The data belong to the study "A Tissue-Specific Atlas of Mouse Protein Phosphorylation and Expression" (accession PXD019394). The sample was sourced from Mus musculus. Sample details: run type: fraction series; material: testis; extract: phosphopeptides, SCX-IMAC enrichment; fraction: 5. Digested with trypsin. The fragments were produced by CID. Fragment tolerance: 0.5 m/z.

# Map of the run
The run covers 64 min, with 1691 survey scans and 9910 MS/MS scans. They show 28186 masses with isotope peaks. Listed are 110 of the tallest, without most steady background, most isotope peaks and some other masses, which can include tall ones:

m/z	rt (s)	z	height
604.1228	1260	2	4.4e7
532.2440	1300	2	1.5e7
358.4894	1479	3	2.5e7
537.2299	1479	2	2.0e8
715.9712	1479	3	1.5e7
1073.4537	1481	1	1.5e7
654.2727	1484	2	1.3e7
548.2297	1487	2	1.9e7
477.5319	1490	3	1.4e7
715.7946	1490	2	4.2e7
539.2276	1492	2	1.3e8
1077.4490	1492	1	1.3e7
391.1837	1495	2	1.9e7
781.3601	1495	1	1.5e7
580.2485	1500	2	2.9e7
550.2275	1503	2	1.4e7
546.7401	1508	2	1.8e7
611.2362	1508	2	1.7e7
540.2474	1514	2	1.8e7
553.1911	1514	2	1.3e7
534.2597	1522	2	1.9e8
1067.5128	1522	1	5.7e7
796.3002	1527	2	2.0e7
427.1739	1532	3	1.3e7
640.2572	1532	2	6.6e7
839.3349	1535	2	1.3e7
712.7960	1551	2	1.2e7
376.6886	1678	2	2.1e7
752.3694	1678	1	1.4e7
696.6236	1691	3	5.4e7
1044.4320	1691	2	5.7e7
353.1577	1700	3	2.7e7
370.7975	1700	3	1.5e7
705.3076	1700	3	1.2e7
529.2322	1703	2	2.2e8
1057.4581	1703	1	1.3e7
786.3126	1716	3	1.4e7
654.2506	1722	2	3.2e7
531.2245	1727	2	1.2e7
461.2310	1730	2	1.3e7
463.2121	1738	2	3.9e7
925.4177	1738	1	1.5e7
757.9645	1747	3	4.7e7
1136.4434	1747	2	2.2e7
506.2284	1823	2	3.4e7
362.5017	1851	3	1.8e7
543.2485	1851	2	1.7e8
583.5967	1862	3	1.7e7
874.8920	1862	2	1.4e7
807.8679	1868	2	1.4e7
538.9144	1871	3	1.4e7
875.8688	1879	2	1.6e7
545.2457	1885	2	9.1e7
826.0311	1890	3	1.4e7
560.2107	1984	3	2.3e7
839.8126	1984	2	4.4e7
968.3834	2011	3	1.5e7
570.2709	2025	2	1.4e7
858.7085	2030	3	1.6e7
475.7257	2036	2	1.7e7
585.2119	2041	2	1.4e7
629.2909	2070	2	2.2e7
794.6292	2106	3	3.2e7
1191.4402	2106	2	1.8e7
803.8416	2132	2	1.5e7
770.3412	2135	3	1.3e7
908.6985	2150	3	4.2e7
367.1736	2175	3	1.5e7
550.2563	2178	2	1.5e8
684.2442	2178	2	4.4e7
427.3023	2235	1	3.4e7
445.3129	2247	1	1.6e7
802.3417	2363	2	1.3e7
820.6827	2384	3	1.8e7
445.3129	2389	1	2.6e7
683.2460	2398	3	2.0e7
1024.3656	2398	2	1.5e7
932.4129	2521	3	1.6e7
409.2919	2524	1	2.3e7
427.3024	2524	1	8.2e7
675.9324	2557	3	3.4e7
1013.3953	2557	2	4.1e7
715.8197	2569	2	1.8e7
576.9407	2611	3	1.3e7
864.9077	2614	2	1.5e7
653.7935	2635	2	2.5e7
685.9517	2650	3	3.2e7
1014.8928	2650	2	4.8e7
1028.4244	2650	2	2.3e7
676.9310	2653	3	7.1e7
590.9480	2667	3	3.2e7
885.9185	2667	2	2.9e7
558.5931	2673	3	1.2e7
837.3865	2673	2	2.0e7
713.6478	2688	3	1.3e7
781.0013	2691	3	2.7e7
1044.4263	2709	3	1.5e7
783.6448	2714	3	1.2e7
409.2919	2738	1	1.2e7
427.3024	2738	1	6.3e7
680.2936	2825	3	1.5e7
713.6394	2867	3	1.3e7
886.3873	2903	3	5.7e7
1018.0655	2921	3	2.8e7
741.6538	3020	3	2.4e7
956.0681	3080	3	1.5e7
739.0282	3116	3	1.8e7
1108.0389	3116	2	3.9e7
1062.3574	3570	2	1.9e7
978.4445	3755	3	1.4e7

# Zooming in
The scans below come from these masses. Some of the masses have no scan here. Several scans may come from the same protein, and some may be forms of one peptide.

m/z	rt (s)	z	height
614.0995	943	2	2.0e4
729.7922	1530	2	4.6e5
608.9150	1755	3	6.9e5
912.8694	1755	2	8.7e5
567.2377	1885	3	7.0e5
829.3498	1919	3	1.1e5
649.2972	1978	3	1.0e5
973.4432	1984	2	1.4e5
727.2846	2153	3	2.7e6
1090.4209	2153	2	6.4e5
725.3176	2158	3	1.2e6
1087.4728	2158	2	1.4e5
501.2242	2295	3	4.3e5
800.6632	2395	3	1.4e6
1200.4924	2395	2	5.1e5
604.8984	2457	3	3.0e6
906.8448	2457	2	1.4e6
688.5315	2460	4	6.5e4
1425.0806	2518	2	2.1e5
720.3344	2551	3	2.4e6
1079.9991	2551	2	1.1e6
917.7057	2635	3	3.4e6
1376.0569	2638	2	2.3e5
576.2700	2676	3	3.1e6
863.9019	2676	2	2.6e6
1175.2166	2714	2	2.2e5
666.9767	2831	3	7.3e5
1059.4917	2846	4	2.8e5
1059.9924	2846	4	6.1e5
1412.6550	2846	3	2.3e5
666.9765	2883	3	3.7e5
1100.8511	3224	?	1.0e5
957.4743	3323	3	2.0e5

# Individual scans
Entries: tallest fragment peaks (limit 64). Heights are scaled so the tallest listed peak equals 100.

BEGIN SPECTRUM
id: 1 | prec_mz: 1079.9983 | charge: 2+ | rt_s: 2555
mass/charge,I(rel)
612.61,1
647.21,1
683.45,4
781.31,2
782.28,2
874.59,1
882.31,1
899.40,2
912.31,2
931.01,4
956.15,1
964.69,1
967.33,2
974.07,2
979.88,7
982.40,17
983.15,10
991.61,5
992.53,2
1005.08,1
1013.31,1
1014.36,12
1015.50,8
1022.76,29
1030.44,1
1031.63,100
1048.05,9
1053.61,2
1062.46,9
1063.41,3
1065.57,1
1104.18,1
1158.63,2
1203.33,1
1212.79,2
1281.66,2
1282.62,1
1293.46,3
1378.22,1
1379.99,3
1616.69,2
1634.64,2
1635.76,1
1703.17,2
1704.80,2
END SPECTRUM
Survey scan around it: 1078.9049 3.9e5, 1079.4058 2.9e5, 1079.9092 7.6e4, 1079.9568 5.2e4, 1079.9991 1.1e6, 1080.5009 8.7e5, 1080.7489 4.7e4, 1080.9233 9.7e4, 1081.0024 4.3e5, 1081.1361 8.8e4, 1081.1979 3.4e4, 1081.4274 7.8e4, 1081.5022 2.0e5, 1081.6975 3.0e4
Peptide: SPQVLSSSLGVRS(+79.97)PTGS(+79.97)PSR
Conf.: weak
Other contenders: SPQVLSS(+79.97)SLGVRSPTGS(+79.97)PSR [very weak]; SPQVLSSSLGVRS(+79.97)PTGSPS(+79.97)R [very weak]; S(+79.97)PQVLSSSLGVRSPTGS(+79.97)PSR [very weak]
Too few site-determining ions to place the modification firmly.
Source protein: B-cell CLL/lymphoma 9-like protein (Bcl9l, Q67FY2), if the peptide is right
Peak identities under the best match:
899.40,b9
683.45,y7-H3PO4

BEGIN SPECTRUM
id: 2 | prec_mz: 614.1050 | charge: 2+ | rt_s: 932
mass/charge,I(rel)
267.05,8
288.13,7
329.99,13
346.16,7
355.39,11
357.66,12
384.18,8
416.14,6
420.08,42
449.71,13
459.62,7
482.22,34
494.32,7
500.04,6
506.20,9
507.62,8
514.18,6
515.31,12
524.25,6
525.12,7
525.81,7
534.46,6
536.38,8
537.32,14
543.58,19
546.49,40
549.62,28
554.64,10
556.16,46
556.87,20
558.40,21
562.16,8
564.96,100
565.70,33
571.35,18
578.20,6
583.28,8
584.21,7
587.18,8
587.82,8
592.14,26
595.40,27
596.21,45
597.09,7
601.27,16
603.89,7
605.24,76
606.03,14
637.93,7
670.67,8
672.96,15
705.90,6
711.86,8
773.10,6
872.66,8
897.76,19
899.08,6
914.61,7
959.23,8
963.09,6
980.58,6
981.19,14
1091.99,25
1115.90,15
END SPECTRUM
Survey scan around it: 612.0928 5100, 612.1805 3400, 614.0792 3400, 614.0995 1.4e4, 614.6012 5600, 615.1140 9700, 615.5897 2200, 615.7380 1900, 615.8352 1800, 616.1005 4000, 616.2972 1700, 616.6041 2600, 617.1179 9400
Peptide: not identified

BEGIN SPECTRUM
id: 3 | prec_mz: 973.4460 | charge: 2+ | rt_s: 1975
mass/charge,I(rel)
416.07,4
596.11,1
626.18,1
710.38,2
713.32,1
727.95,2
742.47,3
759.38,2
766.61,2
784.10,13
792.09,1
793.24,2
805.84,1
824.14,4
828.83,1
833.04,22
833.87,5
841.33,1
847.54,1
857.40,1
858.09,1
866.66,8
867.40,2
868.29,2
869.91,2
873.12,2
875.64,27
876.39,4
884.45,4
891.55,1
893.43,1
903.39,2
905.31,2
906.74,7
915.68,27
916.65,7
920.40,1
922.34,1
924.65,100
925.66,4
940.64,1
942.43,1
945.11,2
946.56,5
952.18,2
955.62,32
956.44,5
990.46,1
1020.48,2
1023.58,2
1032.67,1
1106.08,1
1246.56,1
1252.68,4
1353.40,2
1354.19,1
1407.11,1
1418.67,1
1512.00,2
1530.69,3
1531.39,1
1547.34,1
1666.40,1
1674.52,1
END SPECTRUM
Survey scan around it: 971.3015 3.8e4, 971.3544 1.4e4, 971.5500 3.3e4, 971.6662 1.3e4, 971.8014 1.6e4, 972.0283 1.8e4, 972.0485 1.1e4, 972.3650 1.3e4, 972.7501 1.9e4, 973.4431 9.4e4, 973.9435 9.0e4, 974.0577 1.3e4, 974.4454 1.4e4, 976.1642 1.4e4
Peptide: GGS(+79.97)PLTTTQGGS(+79.97)PTKLQR
Conf.: strong
Source protein: Catenin delta-2 (Ctnnd2, O35927)
Peak identities:
742.47,y6
1023.58,y9
1252.68,y11
833.04,y15 2+
1530.69,b15
784.10,y15-H3PO4 2+
824.14,y15-H2O 2+
924.65,p-H3PO4 2+

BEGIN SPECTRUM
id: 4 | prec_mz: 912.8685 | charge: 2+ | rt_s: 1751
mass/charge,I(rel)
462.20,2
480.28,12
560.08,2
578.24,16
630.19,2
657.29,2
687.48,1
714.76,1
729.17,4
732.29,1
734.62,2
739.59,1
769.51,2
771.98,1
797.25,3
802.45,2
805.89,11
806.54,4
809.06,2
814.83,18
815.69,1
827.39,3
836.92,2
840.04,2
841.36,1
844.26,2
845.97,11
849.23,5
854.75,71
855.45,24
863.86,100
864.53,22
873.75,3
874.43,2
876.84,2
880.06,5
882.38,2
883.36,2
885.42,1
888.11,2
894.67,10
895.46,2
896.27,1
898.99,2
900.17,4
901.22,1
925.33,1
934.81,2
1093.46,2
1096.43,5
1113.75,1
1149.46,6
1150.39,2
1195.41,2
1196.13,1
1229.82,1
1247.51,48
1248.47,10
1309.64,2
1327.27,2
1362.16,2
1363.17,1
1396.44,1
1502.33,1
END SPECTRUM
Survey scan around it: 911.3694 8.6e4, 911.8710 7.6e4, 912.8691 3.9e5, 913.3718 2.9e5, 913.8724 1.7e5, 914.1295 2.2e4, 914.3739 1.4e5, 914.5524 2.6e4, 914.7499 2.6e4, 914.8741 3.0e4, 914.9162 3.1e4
Peptide: HS(+79.97)ASDPGPAPVVNSSS(+79.97)R
Conf.: very weak
Other contenders: HS(+79.97)ASDPGPAPVVNSS(+79.97)SR [very weak]; HS(+79.97)ASDPGPAPVVNS(+79.97)SSR [very weak]; HSAS(+79.97)DPGPAPVVNSSS(+79.97)R [very weak]
Too few site-determining ions to place the modification firmly.
Source protein: Transport and Golgi organization protein 1 homolog (Mia3, Q8BI84)
Peak identities under the best match:
729.17,y6
1093.46,y10
1247.51,y12
578.24,b5
900.17,b9
1096.43,b11
827.39,y8-H3PO4
1149.46,y12-H3PO4
480.28,b5-H3PO4
657.29,b6-H2O
863.86,p-H3PO4 2+
901.22,b9 isotope
1150.39,y12-H3PO4 isotope
1248.47,y12 isotope

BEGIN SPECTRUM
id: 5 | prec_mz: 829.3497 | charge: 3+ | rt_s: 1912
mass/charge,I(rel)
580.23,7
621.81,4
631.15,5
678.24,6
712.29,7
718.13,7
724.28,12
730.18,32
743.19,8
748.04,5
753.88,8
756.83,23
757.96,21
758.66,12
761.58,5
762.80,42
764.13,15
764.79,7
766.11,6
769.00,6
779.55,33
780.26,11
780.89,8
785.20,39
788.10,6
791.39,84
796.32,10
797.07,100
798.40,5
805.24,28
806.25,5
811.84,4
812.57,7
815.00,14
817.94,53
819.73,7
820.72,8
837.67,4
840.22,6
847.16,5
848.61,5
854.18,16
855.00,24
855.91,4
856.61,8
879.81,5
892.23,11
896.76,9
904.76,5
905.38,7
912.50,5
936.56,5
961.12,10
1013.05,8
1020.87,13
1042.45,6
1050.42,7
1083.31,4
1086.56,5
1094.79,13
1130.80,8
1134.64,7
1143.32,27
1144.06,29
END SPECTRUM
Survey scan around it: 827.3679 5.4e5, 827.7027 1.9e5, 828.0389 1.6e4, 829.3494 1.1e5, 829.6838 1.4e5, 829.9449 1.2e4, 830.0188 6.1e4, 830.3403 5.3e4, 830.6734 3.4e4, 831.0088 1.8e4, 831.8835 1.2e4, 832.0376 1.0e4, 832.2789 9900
Peptide: TVFNSETPSRQNS(+79.97)VSS(+79.97)NTSQR
Conf.: very weak
Other contenders: TVFNSETPSRQNS(+79.97)VS(+79.97)SNTSQR [very weak]; TVFNSETPSRQNS(+79.97)VSSNTS(+79.97)QR [very weak]; TVFNSETPS(+79.97)RQNSVSS(+79.97)NTSQR [very weak]
Too few site-determining ions to place the modification firmly.
Source protein: Target of Myb1 membrane trafficking protein (Tom1, O88746), if the peptide is right
Peak identities under the best match:
854.18,y14 2+
1013.05,y17 2+
1143.32,y19 2+
678.24,b6
779.55,b7
1094.79,y19-H3PO4 2+
730.18,y19-H3PO4 3+
762.80,y12 2+ or y19 3+
797.07,p-H3PO4 3+

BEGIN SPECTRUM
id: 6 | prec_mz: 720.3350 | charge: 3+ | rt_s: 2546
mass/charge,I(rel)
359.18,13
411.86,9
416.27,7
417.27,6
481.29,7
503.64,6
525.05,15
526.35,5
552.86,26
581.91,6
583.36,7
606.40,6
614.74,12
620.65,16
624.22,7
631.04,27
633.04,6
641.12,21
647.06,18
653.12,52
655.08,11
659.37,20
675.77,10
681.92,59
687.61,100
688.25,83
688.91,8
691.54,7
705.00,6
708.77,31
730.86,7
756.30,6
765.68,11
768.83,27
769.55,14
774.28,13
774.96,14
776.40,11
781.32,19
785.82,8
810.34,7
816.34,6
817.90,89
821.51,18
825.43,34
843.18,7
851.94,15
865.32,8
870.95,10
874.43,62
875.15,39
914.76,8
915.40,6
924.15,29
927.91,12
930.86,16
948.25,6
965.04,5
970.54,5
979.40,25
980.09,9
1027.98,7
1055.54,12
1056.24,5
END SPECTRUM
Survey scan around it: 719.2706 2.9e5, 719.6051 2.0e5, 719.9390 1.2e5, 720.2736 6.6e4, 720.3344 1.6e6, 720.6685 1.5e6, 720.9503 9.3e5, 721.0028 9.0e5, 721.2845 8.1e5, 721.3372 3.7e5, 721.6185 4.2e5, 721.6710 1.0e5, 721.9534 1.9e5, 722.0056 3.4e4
Peptide: SPQVLSSSLGVRS(+79.97)PTGS(+79.97)PSR
Conf.: strong
Source protein: B-cell CLL/lymphoma 9-like protein (Bcl9l, Q67FY2)
Peak identities:
359.18,y3
526.35,y4
781.32,y7
948.25,y8
552.86,y9 2+
631.04,y11 2+
730.86,y13 2+
774.28,y14 2+
874.43,y16 2+
924.15,y17 2+
1055.54,b11
606.40,b12 2+
503.64,y9-H3PO4 2+
581.91,y11-H3PO4 2+
681.92,y13-H3PO4 2+
825.43,y16-H3PO4 2+
641.12,b13-H3PO4 2+
851.94,b17-H3PO4 2+
768.83,y15-H3PO4 2+ or b16-H3PO4 2+
817.90,y15 2+ or b16 2+

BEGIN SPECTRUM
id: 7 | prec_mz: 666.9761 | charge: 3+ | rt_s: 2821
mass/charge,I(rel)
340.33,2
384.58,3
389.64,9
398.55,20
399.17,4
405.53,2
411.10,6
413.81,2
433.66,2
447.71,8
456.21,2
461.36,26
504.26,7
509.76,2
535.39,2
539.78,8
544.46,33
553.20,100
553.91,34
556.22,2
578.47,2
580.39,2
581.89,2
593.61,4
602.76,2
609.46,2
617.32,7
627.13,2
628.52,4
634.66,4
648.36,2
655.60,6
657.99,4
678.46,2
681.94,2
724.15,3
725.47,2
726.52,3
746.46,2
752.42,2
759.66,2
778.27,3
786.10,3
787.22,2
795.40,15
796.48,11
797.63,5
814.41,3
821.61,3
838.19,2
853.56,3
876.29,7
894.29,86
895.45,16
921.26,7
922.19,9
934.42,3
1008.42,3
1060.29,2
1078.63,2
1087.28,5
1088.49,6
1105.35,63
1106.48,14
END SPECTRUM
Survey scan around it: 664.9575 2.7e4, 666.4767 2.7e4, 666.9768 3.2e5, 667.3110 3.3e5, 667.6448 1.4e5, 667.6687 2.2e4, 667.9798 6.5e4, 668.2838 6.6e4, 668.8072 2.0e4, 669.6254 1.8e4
Peptide: LKS(+79.97)PSMAVPSPGWVAS(+79.97)PK
Conf.: moderate
Other contenders: LKSPS(+79.97)MAVPSPGWVAS(+79.97)PK [very weak]
Too few site-determining ions to place the modification firmly.
Source protein: B-cell CLL/lymphoma 9-like protein (Bcl9l, Q67FY2)
Peak identities under the best match:
411.10,y3
921.26,y8
461.36,y8 2+
1008.42,y9
1105.35,y10
553.20,y10 2+
602.76,y11 2+
724.15,b6
894.29,b8
539.78,b10 2+
504.26,y10-H3PO4 2+
778.27,b7-NH3
876.29,b8-H2O
398.55,b8-H3PO4 2+ or b7 2+
447.71,b8 2+ or b9-H3PO4 2+
895.45,b8 isotope
1106.48,y10 isotope

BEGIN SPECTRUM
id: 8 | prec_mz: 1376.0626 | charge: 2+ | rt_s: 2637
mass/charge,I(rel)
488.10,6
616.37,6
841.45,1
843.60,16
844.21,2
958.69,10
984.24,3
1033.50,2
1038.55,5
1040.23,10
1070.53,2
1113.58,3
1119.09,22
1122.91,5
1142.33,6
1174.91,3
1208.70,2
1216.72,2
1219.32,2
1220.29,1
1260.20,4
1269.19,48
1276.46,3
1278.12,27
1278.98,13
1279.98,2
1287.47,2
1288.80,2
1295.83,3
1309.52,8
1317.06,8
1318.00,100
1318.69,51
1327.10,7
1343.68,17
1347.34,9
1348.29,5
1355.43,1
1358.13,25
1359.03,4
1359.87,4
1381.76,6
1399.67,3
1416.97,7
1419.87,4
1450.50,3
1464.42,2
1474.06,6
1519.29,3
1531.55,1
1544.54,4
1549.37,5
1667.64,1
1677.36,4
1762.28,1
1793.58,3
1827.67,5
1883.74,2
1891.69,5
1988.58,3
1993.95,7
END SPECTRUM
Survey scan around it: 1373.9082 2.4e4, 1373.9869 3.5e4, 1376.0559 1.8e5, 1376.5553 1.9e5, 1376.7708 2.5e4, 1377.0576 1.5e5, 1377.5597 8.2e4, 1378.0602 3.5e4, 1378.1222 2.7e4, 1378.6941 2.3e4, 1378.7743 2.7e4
Peptide: EAANEAGDS(+79.97)S(+79.97)QDEAEEDVKQITVR
Conf.: very strong
Source protein: DNA-directed RNA polymerase III subunit RPC5 (Polr3e, Q9CZT4)
Peak identities:
616.37,y5
843.60,y7
958.69,y8
1216.72,y10
1416.97,y12
1993.95,y16
1119.09,y19 2+
1464.42,b13
1793.58,b16
1399.67,y12-NH3
1891.69,b17-NH3

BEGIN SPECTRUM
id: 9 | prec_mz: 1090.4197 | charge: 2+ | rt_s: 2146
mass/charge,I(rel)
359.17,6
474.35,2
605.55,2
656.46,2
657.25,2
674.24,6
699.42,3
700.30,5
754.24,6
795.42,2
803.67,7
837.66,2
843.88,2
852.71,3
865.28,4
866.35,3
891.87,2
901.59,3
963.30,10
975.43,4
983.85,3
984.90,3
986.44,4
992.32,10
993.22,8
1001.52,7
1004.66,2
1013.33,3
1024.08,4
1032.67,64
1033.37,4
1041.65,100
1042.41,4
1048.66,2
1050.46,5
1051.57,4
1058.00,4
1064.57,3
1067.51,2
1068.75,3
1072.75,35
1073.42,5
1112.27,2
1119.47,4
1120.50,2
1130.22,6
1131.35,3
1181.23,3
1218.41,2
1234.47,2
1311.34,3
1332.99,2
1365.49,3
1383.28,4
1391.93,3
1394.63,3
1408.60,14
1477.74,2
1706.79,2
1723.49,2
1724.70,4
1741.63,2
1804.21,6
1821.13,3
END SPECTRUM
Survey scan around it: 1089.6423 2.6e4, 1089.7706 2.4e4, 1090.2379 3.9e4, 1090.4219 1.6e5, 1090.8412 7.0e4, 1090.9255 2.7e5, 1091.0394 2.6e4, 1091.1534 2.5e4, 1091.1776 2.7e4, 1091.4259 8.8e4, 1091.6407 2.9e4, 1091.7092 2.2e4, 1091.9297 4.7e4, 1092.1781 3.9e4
Peptide: TEMDKS(+79.97)PFNSPS(+79.97)PQDSPR
Conf.: strong
Source protein: Nuclear factor 1 C-type (Nfic, P70255)
Peak identities:
359.17,y3
474.35,y4
699.42,y6
963.30,y8
1050.46,y9
1408.60,y12
975.43,y16 2+
1130.22,b9
1706.79,b14
865.28,y8-H3PO4
1033.37,y9-NH3
1477.74,y13-H3PO4
674.24,b6-H3PO4
754.24,b6-H2O
1032.67,b9-H3PO4
1112.27,b9-H2O
1119.47,b10-H3PO4
1723.49,b15-H3PO4
1041.65,p-H3PO4 2+
1051.57,y9 isotope
1120.50,b10-H3PO4 isotope
1131.35,b9 isotope

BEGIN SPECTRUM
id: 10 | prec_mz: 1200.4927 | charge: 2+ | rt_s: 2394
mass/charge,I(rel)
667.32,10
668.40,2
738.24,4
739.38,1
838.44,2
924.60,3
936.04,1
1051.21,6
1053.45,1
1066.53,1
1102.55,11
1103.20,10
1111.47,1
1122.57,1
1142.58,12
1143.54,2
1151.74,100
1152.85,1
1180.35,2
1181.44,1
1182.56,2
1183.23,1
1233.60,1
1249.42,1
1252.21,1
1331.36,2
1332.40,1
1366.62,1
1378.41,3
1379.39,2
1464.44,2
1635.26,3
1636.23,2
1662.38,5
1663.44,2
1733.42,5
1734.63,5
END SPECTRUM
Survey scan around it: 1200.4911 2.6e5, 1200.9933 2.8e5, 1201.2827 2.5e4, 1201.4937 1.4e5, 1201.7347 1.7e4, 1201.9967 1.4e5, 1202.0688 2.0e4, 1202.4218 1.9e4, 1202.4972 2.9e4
Peptide: GLEALRDT(+79.97)DES(+79.97)EGEAPGPSGPR
Conf.: strong
Source protein: EZH inhibitory protein (Ezhip, B1B0V2)
Peak identities:
667.32,y7
924.60,y10
1464.44,y14
1051.21,b9
1180.35,b10
1733.42,b15
838.44,b8-H3PO4
1249.42,b11-H3PO4
1378.41,b12-H3PO4
1151.74,p-H3PO4 2+
668.40,y7 isotope
1181.44,b10 isotope
1379.39,b12-H3PO4 isotope

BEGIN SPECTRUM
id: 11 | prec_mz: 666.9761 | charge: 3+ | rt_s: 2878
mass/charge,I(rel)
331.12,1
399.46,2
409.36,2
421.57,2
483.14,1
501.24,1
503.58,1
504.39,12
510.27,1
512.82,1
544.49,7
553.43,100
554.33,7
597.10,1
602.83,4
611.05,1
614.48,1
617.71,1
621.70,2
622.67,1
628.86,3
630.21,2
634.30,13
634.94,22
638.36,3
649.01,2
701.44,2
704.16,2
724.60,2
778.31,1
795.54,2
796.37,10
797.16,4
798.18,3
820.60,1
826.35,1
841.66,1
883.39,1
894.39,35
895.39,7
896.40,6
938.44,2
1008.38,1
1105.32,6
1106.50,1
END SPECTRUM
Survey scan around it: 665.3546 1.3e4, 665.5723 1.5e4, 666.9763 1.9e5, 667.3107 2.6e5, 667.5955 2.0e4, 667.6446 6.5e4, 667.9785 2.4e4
Peptide: LKS(+79.97)PSMAVPS(+79.97)PGWVASPK
Conf.: moderate
Other contenders: LKSPS(+79.97)MAVPS(+79.97)PGWVASPK [very weak]; LKS(+79.97)PSMAVPSPGWVAS(+79.97)PK [very weak]
Too few site-determining ions to place the modification firmly.
Source protein: B-cell CLL/lymphoma 9-like protein (Bcl9l, Q67FY2)
Peak identities under the best match:
421.57,y8 2+
553.43,y10 2+
602.83,y11 2+
638.36,y12 2+
704.16,y13 2+
724.60,b6
795.54,b7
894.39,b8
504.39,y10-H3PO4 2+
544.49,y10-H2O 2+
796.37,y15 2+ or b8-H3PO4
634.30,p-H3PO4 3+
895.39,b8 isotope

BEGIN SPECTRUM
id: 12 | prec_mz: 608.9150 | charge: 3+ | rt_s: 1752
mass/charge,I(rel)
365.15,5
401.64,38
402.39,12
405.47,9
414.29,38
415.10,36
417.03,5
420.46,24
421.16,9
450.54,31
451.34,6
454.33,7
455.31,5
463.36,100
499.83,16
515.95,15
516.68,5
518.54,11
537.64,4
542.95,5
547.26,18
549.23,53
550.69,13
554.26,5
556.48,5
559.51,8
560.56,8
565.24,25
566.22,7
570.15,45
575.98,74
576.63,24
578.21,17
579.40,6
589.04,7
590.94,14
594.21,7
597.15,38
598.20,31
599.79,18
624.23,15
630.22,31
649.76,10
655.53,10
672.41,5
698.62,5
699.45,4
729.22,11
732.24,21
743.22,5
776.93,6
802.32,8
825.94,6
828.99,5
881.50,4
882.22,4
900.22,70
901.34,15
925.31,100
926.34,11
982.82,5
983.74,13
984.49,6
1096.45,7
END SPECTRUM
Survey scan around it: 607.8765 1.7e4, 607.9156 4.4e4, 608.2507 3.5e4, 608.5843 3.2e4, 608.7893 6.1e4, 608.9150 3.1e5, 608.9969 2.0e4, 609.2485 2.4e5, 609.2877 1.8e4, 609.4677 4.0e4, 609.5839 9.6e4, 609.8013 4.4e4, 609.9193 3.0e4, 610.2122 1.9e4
Peptide: HS(+79.97)ASDPGPAPVVNSSS(+79.97)R
Conf.: very weak
Other contenders: HS(+79.97)ASDPGPAPVVNSS(+79.97)SR [very weak]; HSAS(+79.97)DPGPAPVVNSSS(+79.97)R [very weak]; HSAS(+79.97)DPGPAPVVNSS(+79.97)SR [very weak]
Too few site-determining ions to place the modification firmly.
Source protein: Transport and Golgi organization protein 1 homolog (Mia3, Q8BI84)
Peak identities under the best match:
515.95,y4
630.22,y5
729.22,y6
925.31,y8
463.36,y8 2+
547.26,y10 2+
575.98,y11 2+
624.23,y12 2+
578.21,b5
732.24,b7
900.22,b9
1096.45,b11
655.53,b13 2+
825.94,b16 2+
414.29,y8-H3PO4 2+
802.32,b9-H3PO4
401.64,b9-H3PO4 2+
649.76,b14-H3PO4 2+
776.93,b16-H3PO4 2+
450.54,b9 2+ or b10-H3PO4 2+
576.63,p-H3PO4 3+
579.40,b5 isotope
901.34,b9 isotope
926.34,y8 isotope

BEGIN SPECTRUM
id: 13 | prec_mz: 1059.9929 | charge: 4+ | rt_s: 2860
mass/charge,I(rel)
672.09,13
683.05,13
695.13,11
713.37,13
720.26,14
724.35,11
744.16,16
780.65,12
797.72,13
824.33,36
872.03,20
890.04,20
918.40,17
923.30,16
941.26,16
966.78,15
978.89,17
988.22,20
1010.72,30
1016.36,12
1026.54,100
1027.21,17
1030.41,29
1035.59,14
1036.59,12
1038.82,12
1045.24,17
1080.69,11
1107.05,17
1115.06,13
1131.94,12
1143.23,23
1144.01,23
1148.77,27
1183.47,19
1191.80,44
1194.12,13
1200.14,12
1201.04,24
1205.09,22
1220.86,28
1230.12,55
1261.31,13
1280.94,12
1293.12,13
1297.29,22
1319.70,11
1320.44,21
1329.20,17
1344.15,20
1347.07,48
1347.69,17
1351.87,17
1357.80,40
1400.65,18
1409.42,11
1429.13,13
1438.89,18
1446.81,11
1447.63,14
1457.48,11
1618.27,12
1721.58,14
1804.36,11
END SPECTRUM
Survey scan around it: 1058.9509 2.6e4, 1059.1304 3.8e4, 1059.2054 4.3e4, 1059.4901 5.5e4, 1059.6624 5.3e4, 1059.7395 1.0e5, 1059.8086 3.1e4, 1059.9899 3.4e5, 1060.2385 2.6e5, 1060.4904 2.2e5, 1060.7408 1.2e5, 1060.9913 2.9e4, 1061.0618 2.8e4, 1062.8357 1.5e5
Peptide: unknown

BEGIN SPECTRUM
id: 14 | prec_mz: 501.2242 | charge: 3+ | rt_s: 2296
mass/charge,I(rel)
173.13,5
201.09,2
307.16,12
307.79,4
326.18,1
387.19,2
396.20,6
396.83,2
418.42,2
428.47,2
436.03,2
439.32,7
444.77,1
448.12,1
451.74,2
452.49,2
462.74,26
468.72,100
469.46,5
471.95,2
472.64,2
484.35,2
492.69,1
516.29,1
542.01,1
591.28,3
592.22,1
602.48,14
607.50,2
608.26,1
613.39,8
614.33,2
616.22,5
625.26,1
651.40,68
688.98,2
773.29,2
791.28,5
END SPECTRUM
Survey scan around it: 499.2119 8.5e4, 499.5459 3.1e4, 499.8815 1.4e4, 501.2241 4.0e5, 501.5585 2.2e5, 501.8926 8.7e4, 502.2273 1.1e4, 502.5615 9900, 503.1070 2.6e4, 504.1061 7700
Peptide: SLSRT(+79.97)PS(+79.97)PPPFR
Conf.: weak
Other contenders: SLS(+79.97)RTPS(+79.97)PPPFR [very weak]
Too few site-determining ions to place the modification firmly.
Source protein: Arginine/serine-rich coiled-coil protein 2 (Rsrc2, S4R2L4)
Peak identities under the best match:
613.39,y5
307.16,y5 2+
439.32,y7 2+
651.40,y10 2+
602.48,y10-H3PO4 2+
791.28,b7-H3PO4
396.20,b7-H3PO4 2+
173.13,a2
468.72,p-H3PO4 3+
614.33,y5 isotope

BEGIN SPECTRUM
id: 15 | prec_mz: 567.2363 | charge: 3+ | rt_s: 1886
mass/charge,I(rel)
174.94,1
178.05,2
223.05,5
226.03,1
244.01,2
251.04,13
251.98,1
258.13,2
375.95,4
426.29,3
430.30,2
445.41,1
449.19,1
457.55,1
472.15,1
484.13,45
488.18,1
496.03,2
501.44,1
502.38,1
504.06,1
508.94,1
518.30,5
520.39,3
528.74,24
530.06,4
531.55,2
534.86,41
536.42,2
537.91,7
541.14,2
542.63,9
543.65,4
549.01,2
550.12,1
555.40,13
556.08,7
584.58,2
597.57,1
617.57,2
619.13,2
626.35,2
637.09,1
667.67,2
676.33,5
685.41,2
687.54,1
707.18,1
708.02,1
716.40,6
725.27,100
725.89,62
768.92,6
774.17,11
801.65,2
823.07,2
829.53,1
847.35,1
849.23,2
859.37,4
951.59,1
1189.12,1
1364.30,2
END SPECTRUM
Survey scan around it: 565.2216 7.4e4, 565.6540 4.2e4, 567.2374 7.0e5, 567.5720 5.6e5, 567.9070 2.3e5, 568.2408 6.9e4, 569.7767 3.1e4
Peptide: YSPTS(+79.97)PKYS(+79.97)PTSPK
Conf.: weak
Other contenders: YSPTS(+79.97)PKYSPTS(+79.97)PK [very weak]; YSPTS(+79.97)PKYSPT(+79.97)SPK [very weak]
Too few site-determining ions to place the modification firmly.
Source protein: DNA-directed RNA polymerase II subunit RPB1 (Polr2a, P08775)
Peak identities under the best match:
244.01,y2
859.37,y7
430.30,y7 2+
542.63,y9 2+
725.27,y12 2+
484.13,y12 3+
251.04,b2
716.40,y12-H2O 2+
518.30,b5-H3PO4
223.05,a2
534.86,p-H3PO4 3+

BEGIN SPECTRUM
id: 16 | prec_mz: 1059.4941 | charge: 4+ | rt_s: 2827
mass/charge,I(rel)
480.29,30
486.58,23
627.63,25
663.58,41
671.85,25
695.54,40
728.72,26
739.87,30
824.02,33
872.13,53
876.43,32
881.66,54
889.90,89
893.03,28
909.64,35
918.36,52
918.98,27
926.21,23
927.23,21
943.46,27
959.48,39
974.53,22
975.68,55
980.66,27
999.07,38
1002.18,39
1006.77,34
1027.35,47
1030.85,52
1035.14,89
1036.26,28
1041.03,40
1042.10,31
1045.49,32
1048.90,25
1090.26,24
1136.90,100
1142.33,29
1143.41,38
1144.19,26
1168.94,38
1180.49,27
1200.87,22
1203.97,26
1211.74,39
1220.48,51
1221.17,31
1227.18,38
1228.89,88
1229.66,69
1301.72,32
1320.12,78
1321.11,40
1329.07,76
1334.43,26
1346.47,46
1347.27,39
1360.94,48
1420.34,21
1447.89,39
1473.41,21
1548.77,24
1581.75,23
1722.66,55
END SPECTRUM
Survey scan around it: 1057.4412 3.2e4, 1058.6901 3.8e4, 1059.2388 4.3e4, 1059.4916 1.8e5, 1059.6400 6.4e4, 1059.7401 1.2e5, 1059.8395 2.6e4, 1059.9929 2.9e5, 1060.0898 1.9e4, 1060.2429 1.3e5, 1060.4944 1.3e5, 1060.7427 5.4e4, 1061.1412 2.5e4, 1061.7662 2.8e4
Peptide: VTPLQSPIDKPSDSLSIGNGDNSQQISNS(+79.97)DTPS(+79.97)PPPGLSK
Conf.: very weak
Other contenders: VTPLQSPIDKPSDSLSIGNGDNSQQISNSDT(+79.97)PS(+79.97)PPPGLSK [very weak]; VTPLQSPIDKPSDSLSIGNGDNSQQIS(+79.97)NSDTPS(+79.97)PPPGLSK [very weak]; VTPLQSPIDKPSDSLSIGNGDNS(+79.97)QQISNSDTPS(+79.97)PPPGLSK [very weak]
Too few site-determining ions to place the modification firmly.
Source protein: Isoform 2 of CCR4-NOT transcription complex subunit 4 (Cnot4, Q8BT14-2), if the peptide is right
Peak identities under the best match:
695.54,y7
959.48,y9
671.85,y12 2+
728.72,y13 2+
893.03,y16 2+
1143.41,y21 2+
1200.87,y22 2+
1228.89,y23 2+
1329.07,y25 2+
1203.97,y34 3+
889.90,b17 2+
918.98,b18 2+
975.68,b19 2+
1420.34,y27-H2O 2+
1035.14,p-H3PO4 4+

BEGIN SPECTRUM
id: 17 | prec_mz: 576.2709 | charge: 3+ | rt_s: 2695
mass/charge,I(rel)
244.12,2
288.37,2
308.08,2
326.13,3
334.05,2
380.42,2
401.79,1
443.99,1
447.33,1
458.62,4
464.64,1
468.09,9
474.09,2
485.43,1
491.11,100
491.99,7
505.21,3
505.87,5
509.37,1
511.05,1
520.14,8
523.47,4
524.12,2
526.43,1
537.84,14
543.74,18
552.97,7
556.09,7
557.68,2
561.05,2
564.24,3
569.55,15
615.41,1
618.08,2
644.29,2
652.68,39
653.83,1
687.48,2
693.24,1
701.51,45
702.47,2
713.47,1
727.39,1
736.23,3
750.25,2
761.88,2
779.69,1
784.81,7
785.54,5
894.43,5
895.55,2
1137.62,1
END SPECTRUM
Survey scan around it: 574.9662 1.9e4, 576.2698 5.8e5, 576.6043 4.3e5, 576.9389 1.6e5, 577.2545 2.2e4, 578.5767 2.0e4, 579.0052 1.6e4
Peptide: ASS(+79.97)PS(+79.97)PPGRLYPLPK
Conf.: strong
Source protein: EZH inhibitory protein (Ezhip, B1B0V2)
Peak identities:
244.12,y2
569.55,y10 2+
701.51,y12 2+
468.09,y12 3+
784.81,y13 2+
326.13,b3
556.09,b10 2+
736.23,y13-H3PO4 2+
491.11,y13-H3PO4 3+
308.08,b3-H2O
652.68,y11 2+ or y12-H3PO4 2+
543.74,p-H3PO4 3+

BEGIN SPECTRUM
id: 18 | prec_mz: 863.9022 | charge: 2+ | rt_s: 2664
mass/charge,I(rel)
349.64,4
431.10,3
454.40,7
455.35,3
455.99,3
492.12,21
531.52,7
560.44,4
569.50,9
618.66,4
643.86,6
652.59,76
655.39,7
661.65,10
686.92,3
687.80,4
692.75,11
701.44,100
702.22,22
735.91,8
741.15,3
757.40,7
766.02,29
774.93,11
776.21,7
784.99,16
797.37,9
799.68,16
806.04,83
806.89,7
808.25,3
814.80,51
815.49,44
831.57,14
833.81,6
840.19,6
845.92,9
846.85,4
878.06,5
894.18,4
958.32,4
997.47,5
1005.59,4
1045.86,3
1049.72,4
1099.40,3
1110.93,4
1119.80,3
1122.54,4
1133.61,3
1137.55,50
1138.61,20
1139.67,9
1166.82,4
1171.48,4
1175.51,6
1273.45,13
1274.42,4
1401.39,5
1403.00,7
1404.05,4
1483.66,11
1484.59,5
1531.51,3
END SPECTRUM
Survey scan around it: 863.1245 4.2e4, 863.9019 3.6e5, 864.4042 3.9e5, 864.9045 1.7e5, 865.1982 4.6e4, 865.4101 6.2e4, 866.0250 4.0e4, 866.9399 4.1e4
Same neutral mass as scan 17, in a different charge state. Recurring here: scan 17's y10 2+, y12 2+ and y13 2+.
Peptide: ASS(+79.97)PS(+79.97)PPGRLYPLPK
Conf.: very strong
Source protein: EZH inhibitory protein (Ezhip, B1B0V2)
Peak identities:
454.40,y4
1137.55,y10
569.50,y10 2+
701.44,y12 2+
784.99,y13 2+
997.47,b9
1273.45,b11
1483.66,b13
735.91,y13-H3PO4 2+
492.12,b5-H3PO4
766.02,b7-H2O
1175.51,b11-H3PO4
652.59,y12-H3PO4 2+ or y11 2+
814.80,p-H3PO4 2+
455.35,y4 isotope
1138.61,y10 isotope
1274.42,b11 isotope
1484.59,b13 isotope

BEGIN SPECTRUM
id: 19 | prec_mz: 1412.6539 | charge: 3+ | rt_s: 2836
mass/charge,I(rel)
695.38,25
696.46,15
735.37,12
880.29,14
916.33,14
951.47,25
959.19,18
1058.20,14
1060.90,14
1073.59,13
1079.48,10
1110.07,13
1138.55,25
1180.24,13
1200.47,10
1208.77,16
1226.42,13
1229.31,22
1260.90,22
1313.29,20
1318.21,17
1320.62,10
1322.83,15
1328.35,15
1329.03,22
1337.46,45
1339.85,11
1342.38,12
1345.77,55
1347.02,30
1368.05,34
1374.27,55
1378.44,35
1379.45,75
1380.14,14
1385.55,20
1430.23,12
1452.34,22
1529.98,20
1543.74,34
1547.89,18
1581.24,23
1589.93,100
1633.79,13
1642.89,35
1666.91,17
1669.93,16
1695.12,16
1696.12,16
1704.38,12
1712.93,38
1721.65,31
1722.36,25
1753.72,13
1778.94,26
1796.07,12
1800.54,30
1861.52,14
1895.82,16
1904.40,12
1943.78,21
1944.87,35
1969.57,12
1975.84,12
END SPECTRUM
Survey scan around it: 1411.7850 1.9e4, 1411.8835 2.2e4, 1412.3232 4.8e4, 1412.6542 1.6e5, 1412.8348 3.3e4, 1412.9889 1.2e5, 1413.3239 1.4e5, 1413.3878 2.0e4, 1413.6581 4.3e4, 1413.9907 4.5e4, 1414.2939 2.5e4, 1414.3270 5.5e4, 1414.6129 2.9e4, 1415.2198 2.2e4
Peptide: VTPLQSPIDKPSDSLSIGNGDNSQQISNSDT(+79.97)PS(+79.97)PPPGLSK with an M+1 precursor
Conf.: very weak
Other contenders: VTPLQSPIDKPSDSLSIGNGDNSQQISNS(+79.97)DTPS(+79.97)PPPGLSK with an M+1 precursor [very weak]; VTPLQSPIDKPSDSLSIGNGDNSQQIS(+79.97)NSDTPS(+79.97)PPPGLSK with an M+1 precursor [very weak]
Too few site-determining ions to place the modification firmly.
Source protein: Isoform 2 of CCR4-NOT transcription complex subunit 4 (Cnot4, Q8BT14-2), if the peptide is right
Peak identities under the best match:
695.38,y7
1342.38,y12
1543.74,y14
1200.47,y22 2+
1229.31,y23 2+
1329.03,y25 2+
1385.55,y26 2+
1642.89,y31 2+
1969.57,y37 2+
1345.77,y38 3+
951.47,b9
1079.48,b10
1778.94,b17
1226.42,b24 2+
1944.87,b37 2+
1180.24,y23-H3PO4 2+
1633.79,y31-H2O 2+
1589.93,b31-H3PO4 2+
1721.65,b33-H3PO4 2+
1313.29,y37 3+ or y38-H3PO4 3+
1529.98,y29 2+ or y30-H3PO4 2+
1895.82,b37-H3PO4 2+ or y17-NH3

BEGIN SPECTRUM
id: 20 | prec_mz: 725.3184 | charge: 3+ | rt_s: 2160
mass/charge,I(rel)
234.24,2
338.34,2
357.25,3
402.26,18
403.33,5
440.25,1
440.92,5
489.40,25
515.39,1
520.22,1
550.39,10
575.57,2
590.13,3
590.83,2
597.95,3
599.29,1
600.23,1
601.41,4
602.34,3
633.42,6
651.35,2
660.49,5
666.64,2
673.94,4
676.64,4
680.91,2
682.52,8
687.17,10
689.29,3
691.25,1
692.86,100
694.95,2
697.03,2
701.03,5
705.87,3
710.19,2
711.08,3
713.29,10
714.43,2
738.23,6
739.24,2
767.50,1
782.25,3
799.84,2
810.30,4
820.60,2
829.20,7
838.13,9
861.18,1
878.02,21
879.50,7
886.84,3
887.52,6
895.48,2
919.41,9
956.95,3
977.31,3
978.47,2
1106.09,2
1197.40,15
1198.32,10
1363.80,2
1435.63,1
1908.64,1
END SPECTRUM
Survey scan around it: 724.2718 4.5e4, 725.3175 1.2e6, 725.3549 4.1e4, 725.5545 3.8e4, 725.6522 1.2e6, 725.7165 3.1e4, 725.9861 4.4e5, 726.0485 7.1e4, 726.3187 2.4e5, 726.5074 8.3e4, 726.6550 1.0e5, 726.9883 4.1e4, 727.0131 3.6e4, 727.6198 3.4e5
Peptide: LSHPPS(+79.97)PPSGC(+57.02)PS(+79.97)PTIPASK
Conf.: strong
Other contenders: LS(+79.97)HPPSPPSGC(+57.02)PS(+79.97)PTIPASK [very weak]
Too few site-determining ions to place the modification firmly.
Source protein: Putative Polycomb group protein ASXL2 (Asxl2, Q8BZ32)
Peak identities under the best match:
402.26,y4
713.29,y7
357.25,y7 2+
977.31,y9
489.40,y9 2+
597.95,y11 2+
738.23,y14 2+
1197.40,b11
782.25,y8-H3PO4
879.50,y9-H3PO4
689.29,y14-H3PO4 2+
601.41,b6-H3PO4
550.39,b11-H3PO4 2+
590.13,b11-H2O 2+
682.52,b13-H3PO4 2+
838.13,b16-H3PO4 2+
878.02,b16-H2O 2+
692.86,p-H3PO4 3+
403.33,y4 isotope
714.43,y7 isotope
978.47,y9 isotope
1198.32,b11 isotope

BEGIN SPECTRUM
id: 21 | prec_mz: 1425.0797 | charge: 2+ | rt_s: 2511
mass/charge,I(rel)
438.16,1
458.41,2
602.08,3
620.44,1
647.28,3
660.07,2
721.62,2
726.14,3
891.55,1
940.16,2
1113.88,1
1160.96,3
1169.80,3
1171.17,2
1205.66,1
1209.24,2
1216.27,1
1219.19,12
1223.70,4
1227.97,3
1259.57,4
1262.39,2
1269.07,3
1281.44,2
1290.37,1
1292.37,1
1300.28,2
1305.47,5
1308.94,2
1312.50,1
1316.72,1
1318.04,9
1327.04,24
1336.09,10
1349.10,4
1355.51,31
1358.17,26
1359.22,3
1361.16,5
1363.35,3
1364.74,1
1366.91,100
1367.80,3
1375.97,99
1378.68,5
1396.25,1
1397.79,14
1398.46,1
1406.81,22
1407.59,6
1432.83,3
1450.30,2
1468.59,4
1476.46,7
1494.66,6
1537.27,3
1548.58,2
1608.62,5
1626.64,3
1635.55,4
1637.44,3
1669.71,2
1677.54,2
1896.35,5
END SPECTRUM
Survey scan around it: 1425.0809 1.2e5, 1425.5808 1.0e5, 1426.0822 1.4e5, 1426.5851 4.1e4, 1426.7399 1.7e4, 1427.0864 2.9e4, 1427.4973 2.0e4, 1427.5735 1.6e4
Peptide: SRTLS(+79.97)QSS(+79.97)ESGTLPSGPPGHTMEVSC(+57.02)
Conf.: very weak
Other contenders: SRTLSQS(+79.97)S(+79.97)ESGTLPSGPPGHTMEVSC(+57.02) [very weak]; SRTLS(+79.97)QS(+79.97)SESGTLPSGPPGHTMEVSC(+57.02) [very weak]; SRTLS(+79.97)QSSES(+79.97)GTLPSGPPGHTMEVSC(+57.02) [very weak]
Too few site-determining ions to place the modification firmly.
Source protein: Protein NDRG2 (Ndrg2, Q9QYG0), if the peptide is right
Peak identities under the best match:
726.14,y6
1355.51,y13
1468.59,y14
1626.64,y16
1494.66,b13
1336.09,b25 2+
1608.62,y16-H2O
1262.39,b11-H2O
1363.35,b12-H2O
1476.46,b13-H2O
1327.04,b25-H2O 2+
1375.97,p-H3PO4 2+

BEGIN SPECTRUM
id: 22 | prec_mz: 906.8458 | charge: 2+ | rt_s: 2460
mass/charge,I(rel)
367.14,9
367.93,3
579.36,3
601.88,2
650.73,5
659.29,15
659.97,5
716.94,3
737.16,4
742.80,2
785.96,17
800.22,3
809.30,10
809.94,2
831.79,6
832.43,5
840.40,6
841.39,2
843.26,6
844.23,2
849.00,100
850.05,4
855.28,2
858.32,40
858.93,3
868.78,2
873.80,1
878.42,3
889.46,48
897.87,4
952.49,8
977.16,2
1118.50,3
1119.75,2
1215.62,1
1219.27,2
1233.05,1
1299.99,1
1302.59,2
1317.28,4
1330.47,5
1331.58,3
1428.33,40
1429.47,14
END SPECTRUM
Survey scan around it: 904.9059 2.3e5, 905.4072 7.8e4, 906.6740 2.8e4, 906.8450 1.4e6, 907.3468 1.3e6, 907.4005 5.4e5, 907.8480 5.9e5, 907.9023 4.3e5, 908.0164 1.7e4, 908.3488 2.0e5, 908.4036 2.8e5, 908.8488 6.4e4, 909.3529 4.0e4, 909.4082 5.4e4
Peptide: ELPC(+57.02)FRS(+79.97)PS(+79.97)PDPHN
Conf.: very strong
Source protein: Testis-expressed protein 19.2 (Tex19.2, Q9D5S1)
Peak identities:
367.14,y3
579.36,y5
843.26,y7
785.96,y12 2+
1215.62,y10-H3PO4
952.49,b7-H2O
858.32,p-H3PO4 2+
897.87,p-H2O 2+
844.23,y7 isotope

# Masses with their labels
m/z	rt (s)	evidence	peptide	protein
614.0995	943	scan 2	unknown	-
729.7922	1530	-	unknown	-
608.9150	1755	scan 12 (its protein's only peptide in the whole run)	HS(+79.97)ASDPGPAPVVNSSS(+79.97)R (site uncertain)	Mia3 (rests on one peptide)
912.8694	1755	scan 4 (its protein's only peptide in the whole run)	HS(+79.97)ASDPGPAPVVNSSS(+79.97)R (site uncertain)	Mia3 (rests on one peptide)
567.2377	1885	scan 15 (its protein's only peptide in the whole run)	YSPTS(+79.97)PKYS(+79.97)PTSPK (site uncertain)	Polr2a (rests on one peptide)
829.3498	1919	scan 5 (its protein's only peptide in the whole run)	TVFNSETPSRQNS(+79.97)VSS(+79.97)NTSQR (only a guess)	Tom1, if the peptide is right (rests on one peptide)
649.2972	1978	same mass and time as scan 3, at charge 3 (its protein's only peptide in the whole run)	GGS(+79.97)PLTTTQGGS(+79.97)PTKLQR	Ctnnd2 (rests on one peptide)
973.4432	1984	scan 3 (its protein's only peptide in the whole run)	GGS(+79.97)PLTTTQGGS(+79.97)PTKLQR	Ctnnd2 (rests on one peptide)
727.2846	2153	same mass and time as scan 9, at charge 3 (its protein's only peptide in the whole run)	TEMDKS(+79.97)PFNSPS(+79.97)PQDSPR	Nfic (rests on one peptide)
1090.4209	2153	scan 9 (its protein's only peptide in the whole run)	TEMDKS(+79.97)PFNSPS(+79.97)PQDSPR	Nfic (rests on one peptide)
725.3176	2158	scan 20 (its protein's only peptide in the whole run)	LSHPPS(+79.97)PPSGC(+57.02)PS(+79.97)PTIPASK (site uncertain)	Asxl2 (rests on one peptide)
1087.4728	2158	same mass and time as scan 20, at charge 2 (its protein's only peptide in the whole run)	LSHPPS(+79.97)PPSGC(+57.02)PS(+79.97)PTIPASK (site uncertain)	Asxl2 (rests on one peptide)
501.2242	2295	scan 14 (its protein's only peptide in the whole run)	SLSRT(+79.97)PS(+79.97)PPPFR (site uncertain)	Rsrc2 (rests on one peptide)
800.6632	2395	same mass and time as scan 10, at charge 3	GLEALRDT(+79.97)DES(+79.97)EGEAPGPSGPR	Ezhip
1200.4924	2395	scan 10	GLEALRDT(+79.97)DES(+79.97)EGEAPGPSGPR	Ezhip
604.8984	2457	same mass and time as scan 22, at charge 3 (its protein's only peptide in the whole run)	ELPC(+57.02)FRS(+79.97)PS(+79.97)PDPHN	Tex19.2 (rests on one peptide)
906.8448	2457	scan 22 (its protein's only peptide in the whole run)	ELPC(+57.02)FRS(+79.97)PS(+79.97)PDPHN	Tex19.2 (rests on one peptide)
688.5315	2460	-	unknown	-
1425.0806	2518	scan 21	SRTLS(+79.97)QSS(+79.97)ESGTLPSGPPGHTMEVSC(+57.02) (only a guess)	Ndrg2, if the peptide is right
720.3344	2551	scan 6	SPQVLSSSLGVRS(+79.97)PTGS(+79.97)PSR	Bcl9l
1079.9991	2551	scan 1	SPQVLSSSLGVRS(+79.97)PTGS(+79.97)PSR (only a guess)	Bcl9l, if the peptide is right
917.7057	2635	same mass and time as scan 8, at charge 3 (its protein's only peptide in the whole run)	EAANEAGDS(+79.97)S(+79.97)QDEAEEDVKQITVR	Polr3e (rests on one peptide)
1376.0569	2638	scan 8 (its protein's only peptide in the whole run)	EAANEAGDS(+79.97)S(+79.97)QDEAEEDVKQITVR	Polr3e (rests on one peptide)
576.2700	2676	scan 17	ASS(+79.97)PS(+79.97)PPGRLYPLPK	Ezhip
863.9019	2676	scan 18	ASS(+79.97)PS(+79.97)PPGRLYPLPK	Ezhip
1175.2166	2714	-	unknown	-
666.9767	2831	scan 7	LKS(+79.97)PSMAVPSPGWVAS(+79.97)PK (site uncertain)	Bcl9l
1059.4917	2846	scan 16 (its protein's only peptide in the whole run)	VTPLQSPIDKPSDSLSIGNGDNSQQISNS(+79.97)DTPS(+79.97)PPPGLSK (only a guess)	Cnot4, if the peptide is right (rests on one peptide)
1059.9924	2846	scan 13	unknown	-
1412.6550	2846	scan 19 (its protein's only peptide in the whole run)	VTPLQSPIDKPSDSLSIGNGDNSQQISNSDT(+79.97)PS(+79.97)PPPGLSK with an M+1 precursor (only a guess)	Cnot4, if the peptide is right (rests on one peptide)
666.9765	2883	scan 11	LKS(+79.97)PSMAVPS(+79.97)PGWVASPK (site uncertain)	Bcl9l
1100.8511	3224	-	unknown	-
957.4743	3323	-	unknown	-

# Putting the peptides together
- Scans 6, 7 and 11: 2 peptides of B-cell CLL/lymphoma 9-like protein (Bcl9l, Q67FY2). These scans cover residues 972-1009 of its 1494 residues. Scan 1 may belong here too.
- Scans 10, 17 and 18: 2 peptides of EZH inhibitory protein (Ezhip, B1B0V2). These scans cover residues 10-31 and 489-503 of its 589 residues.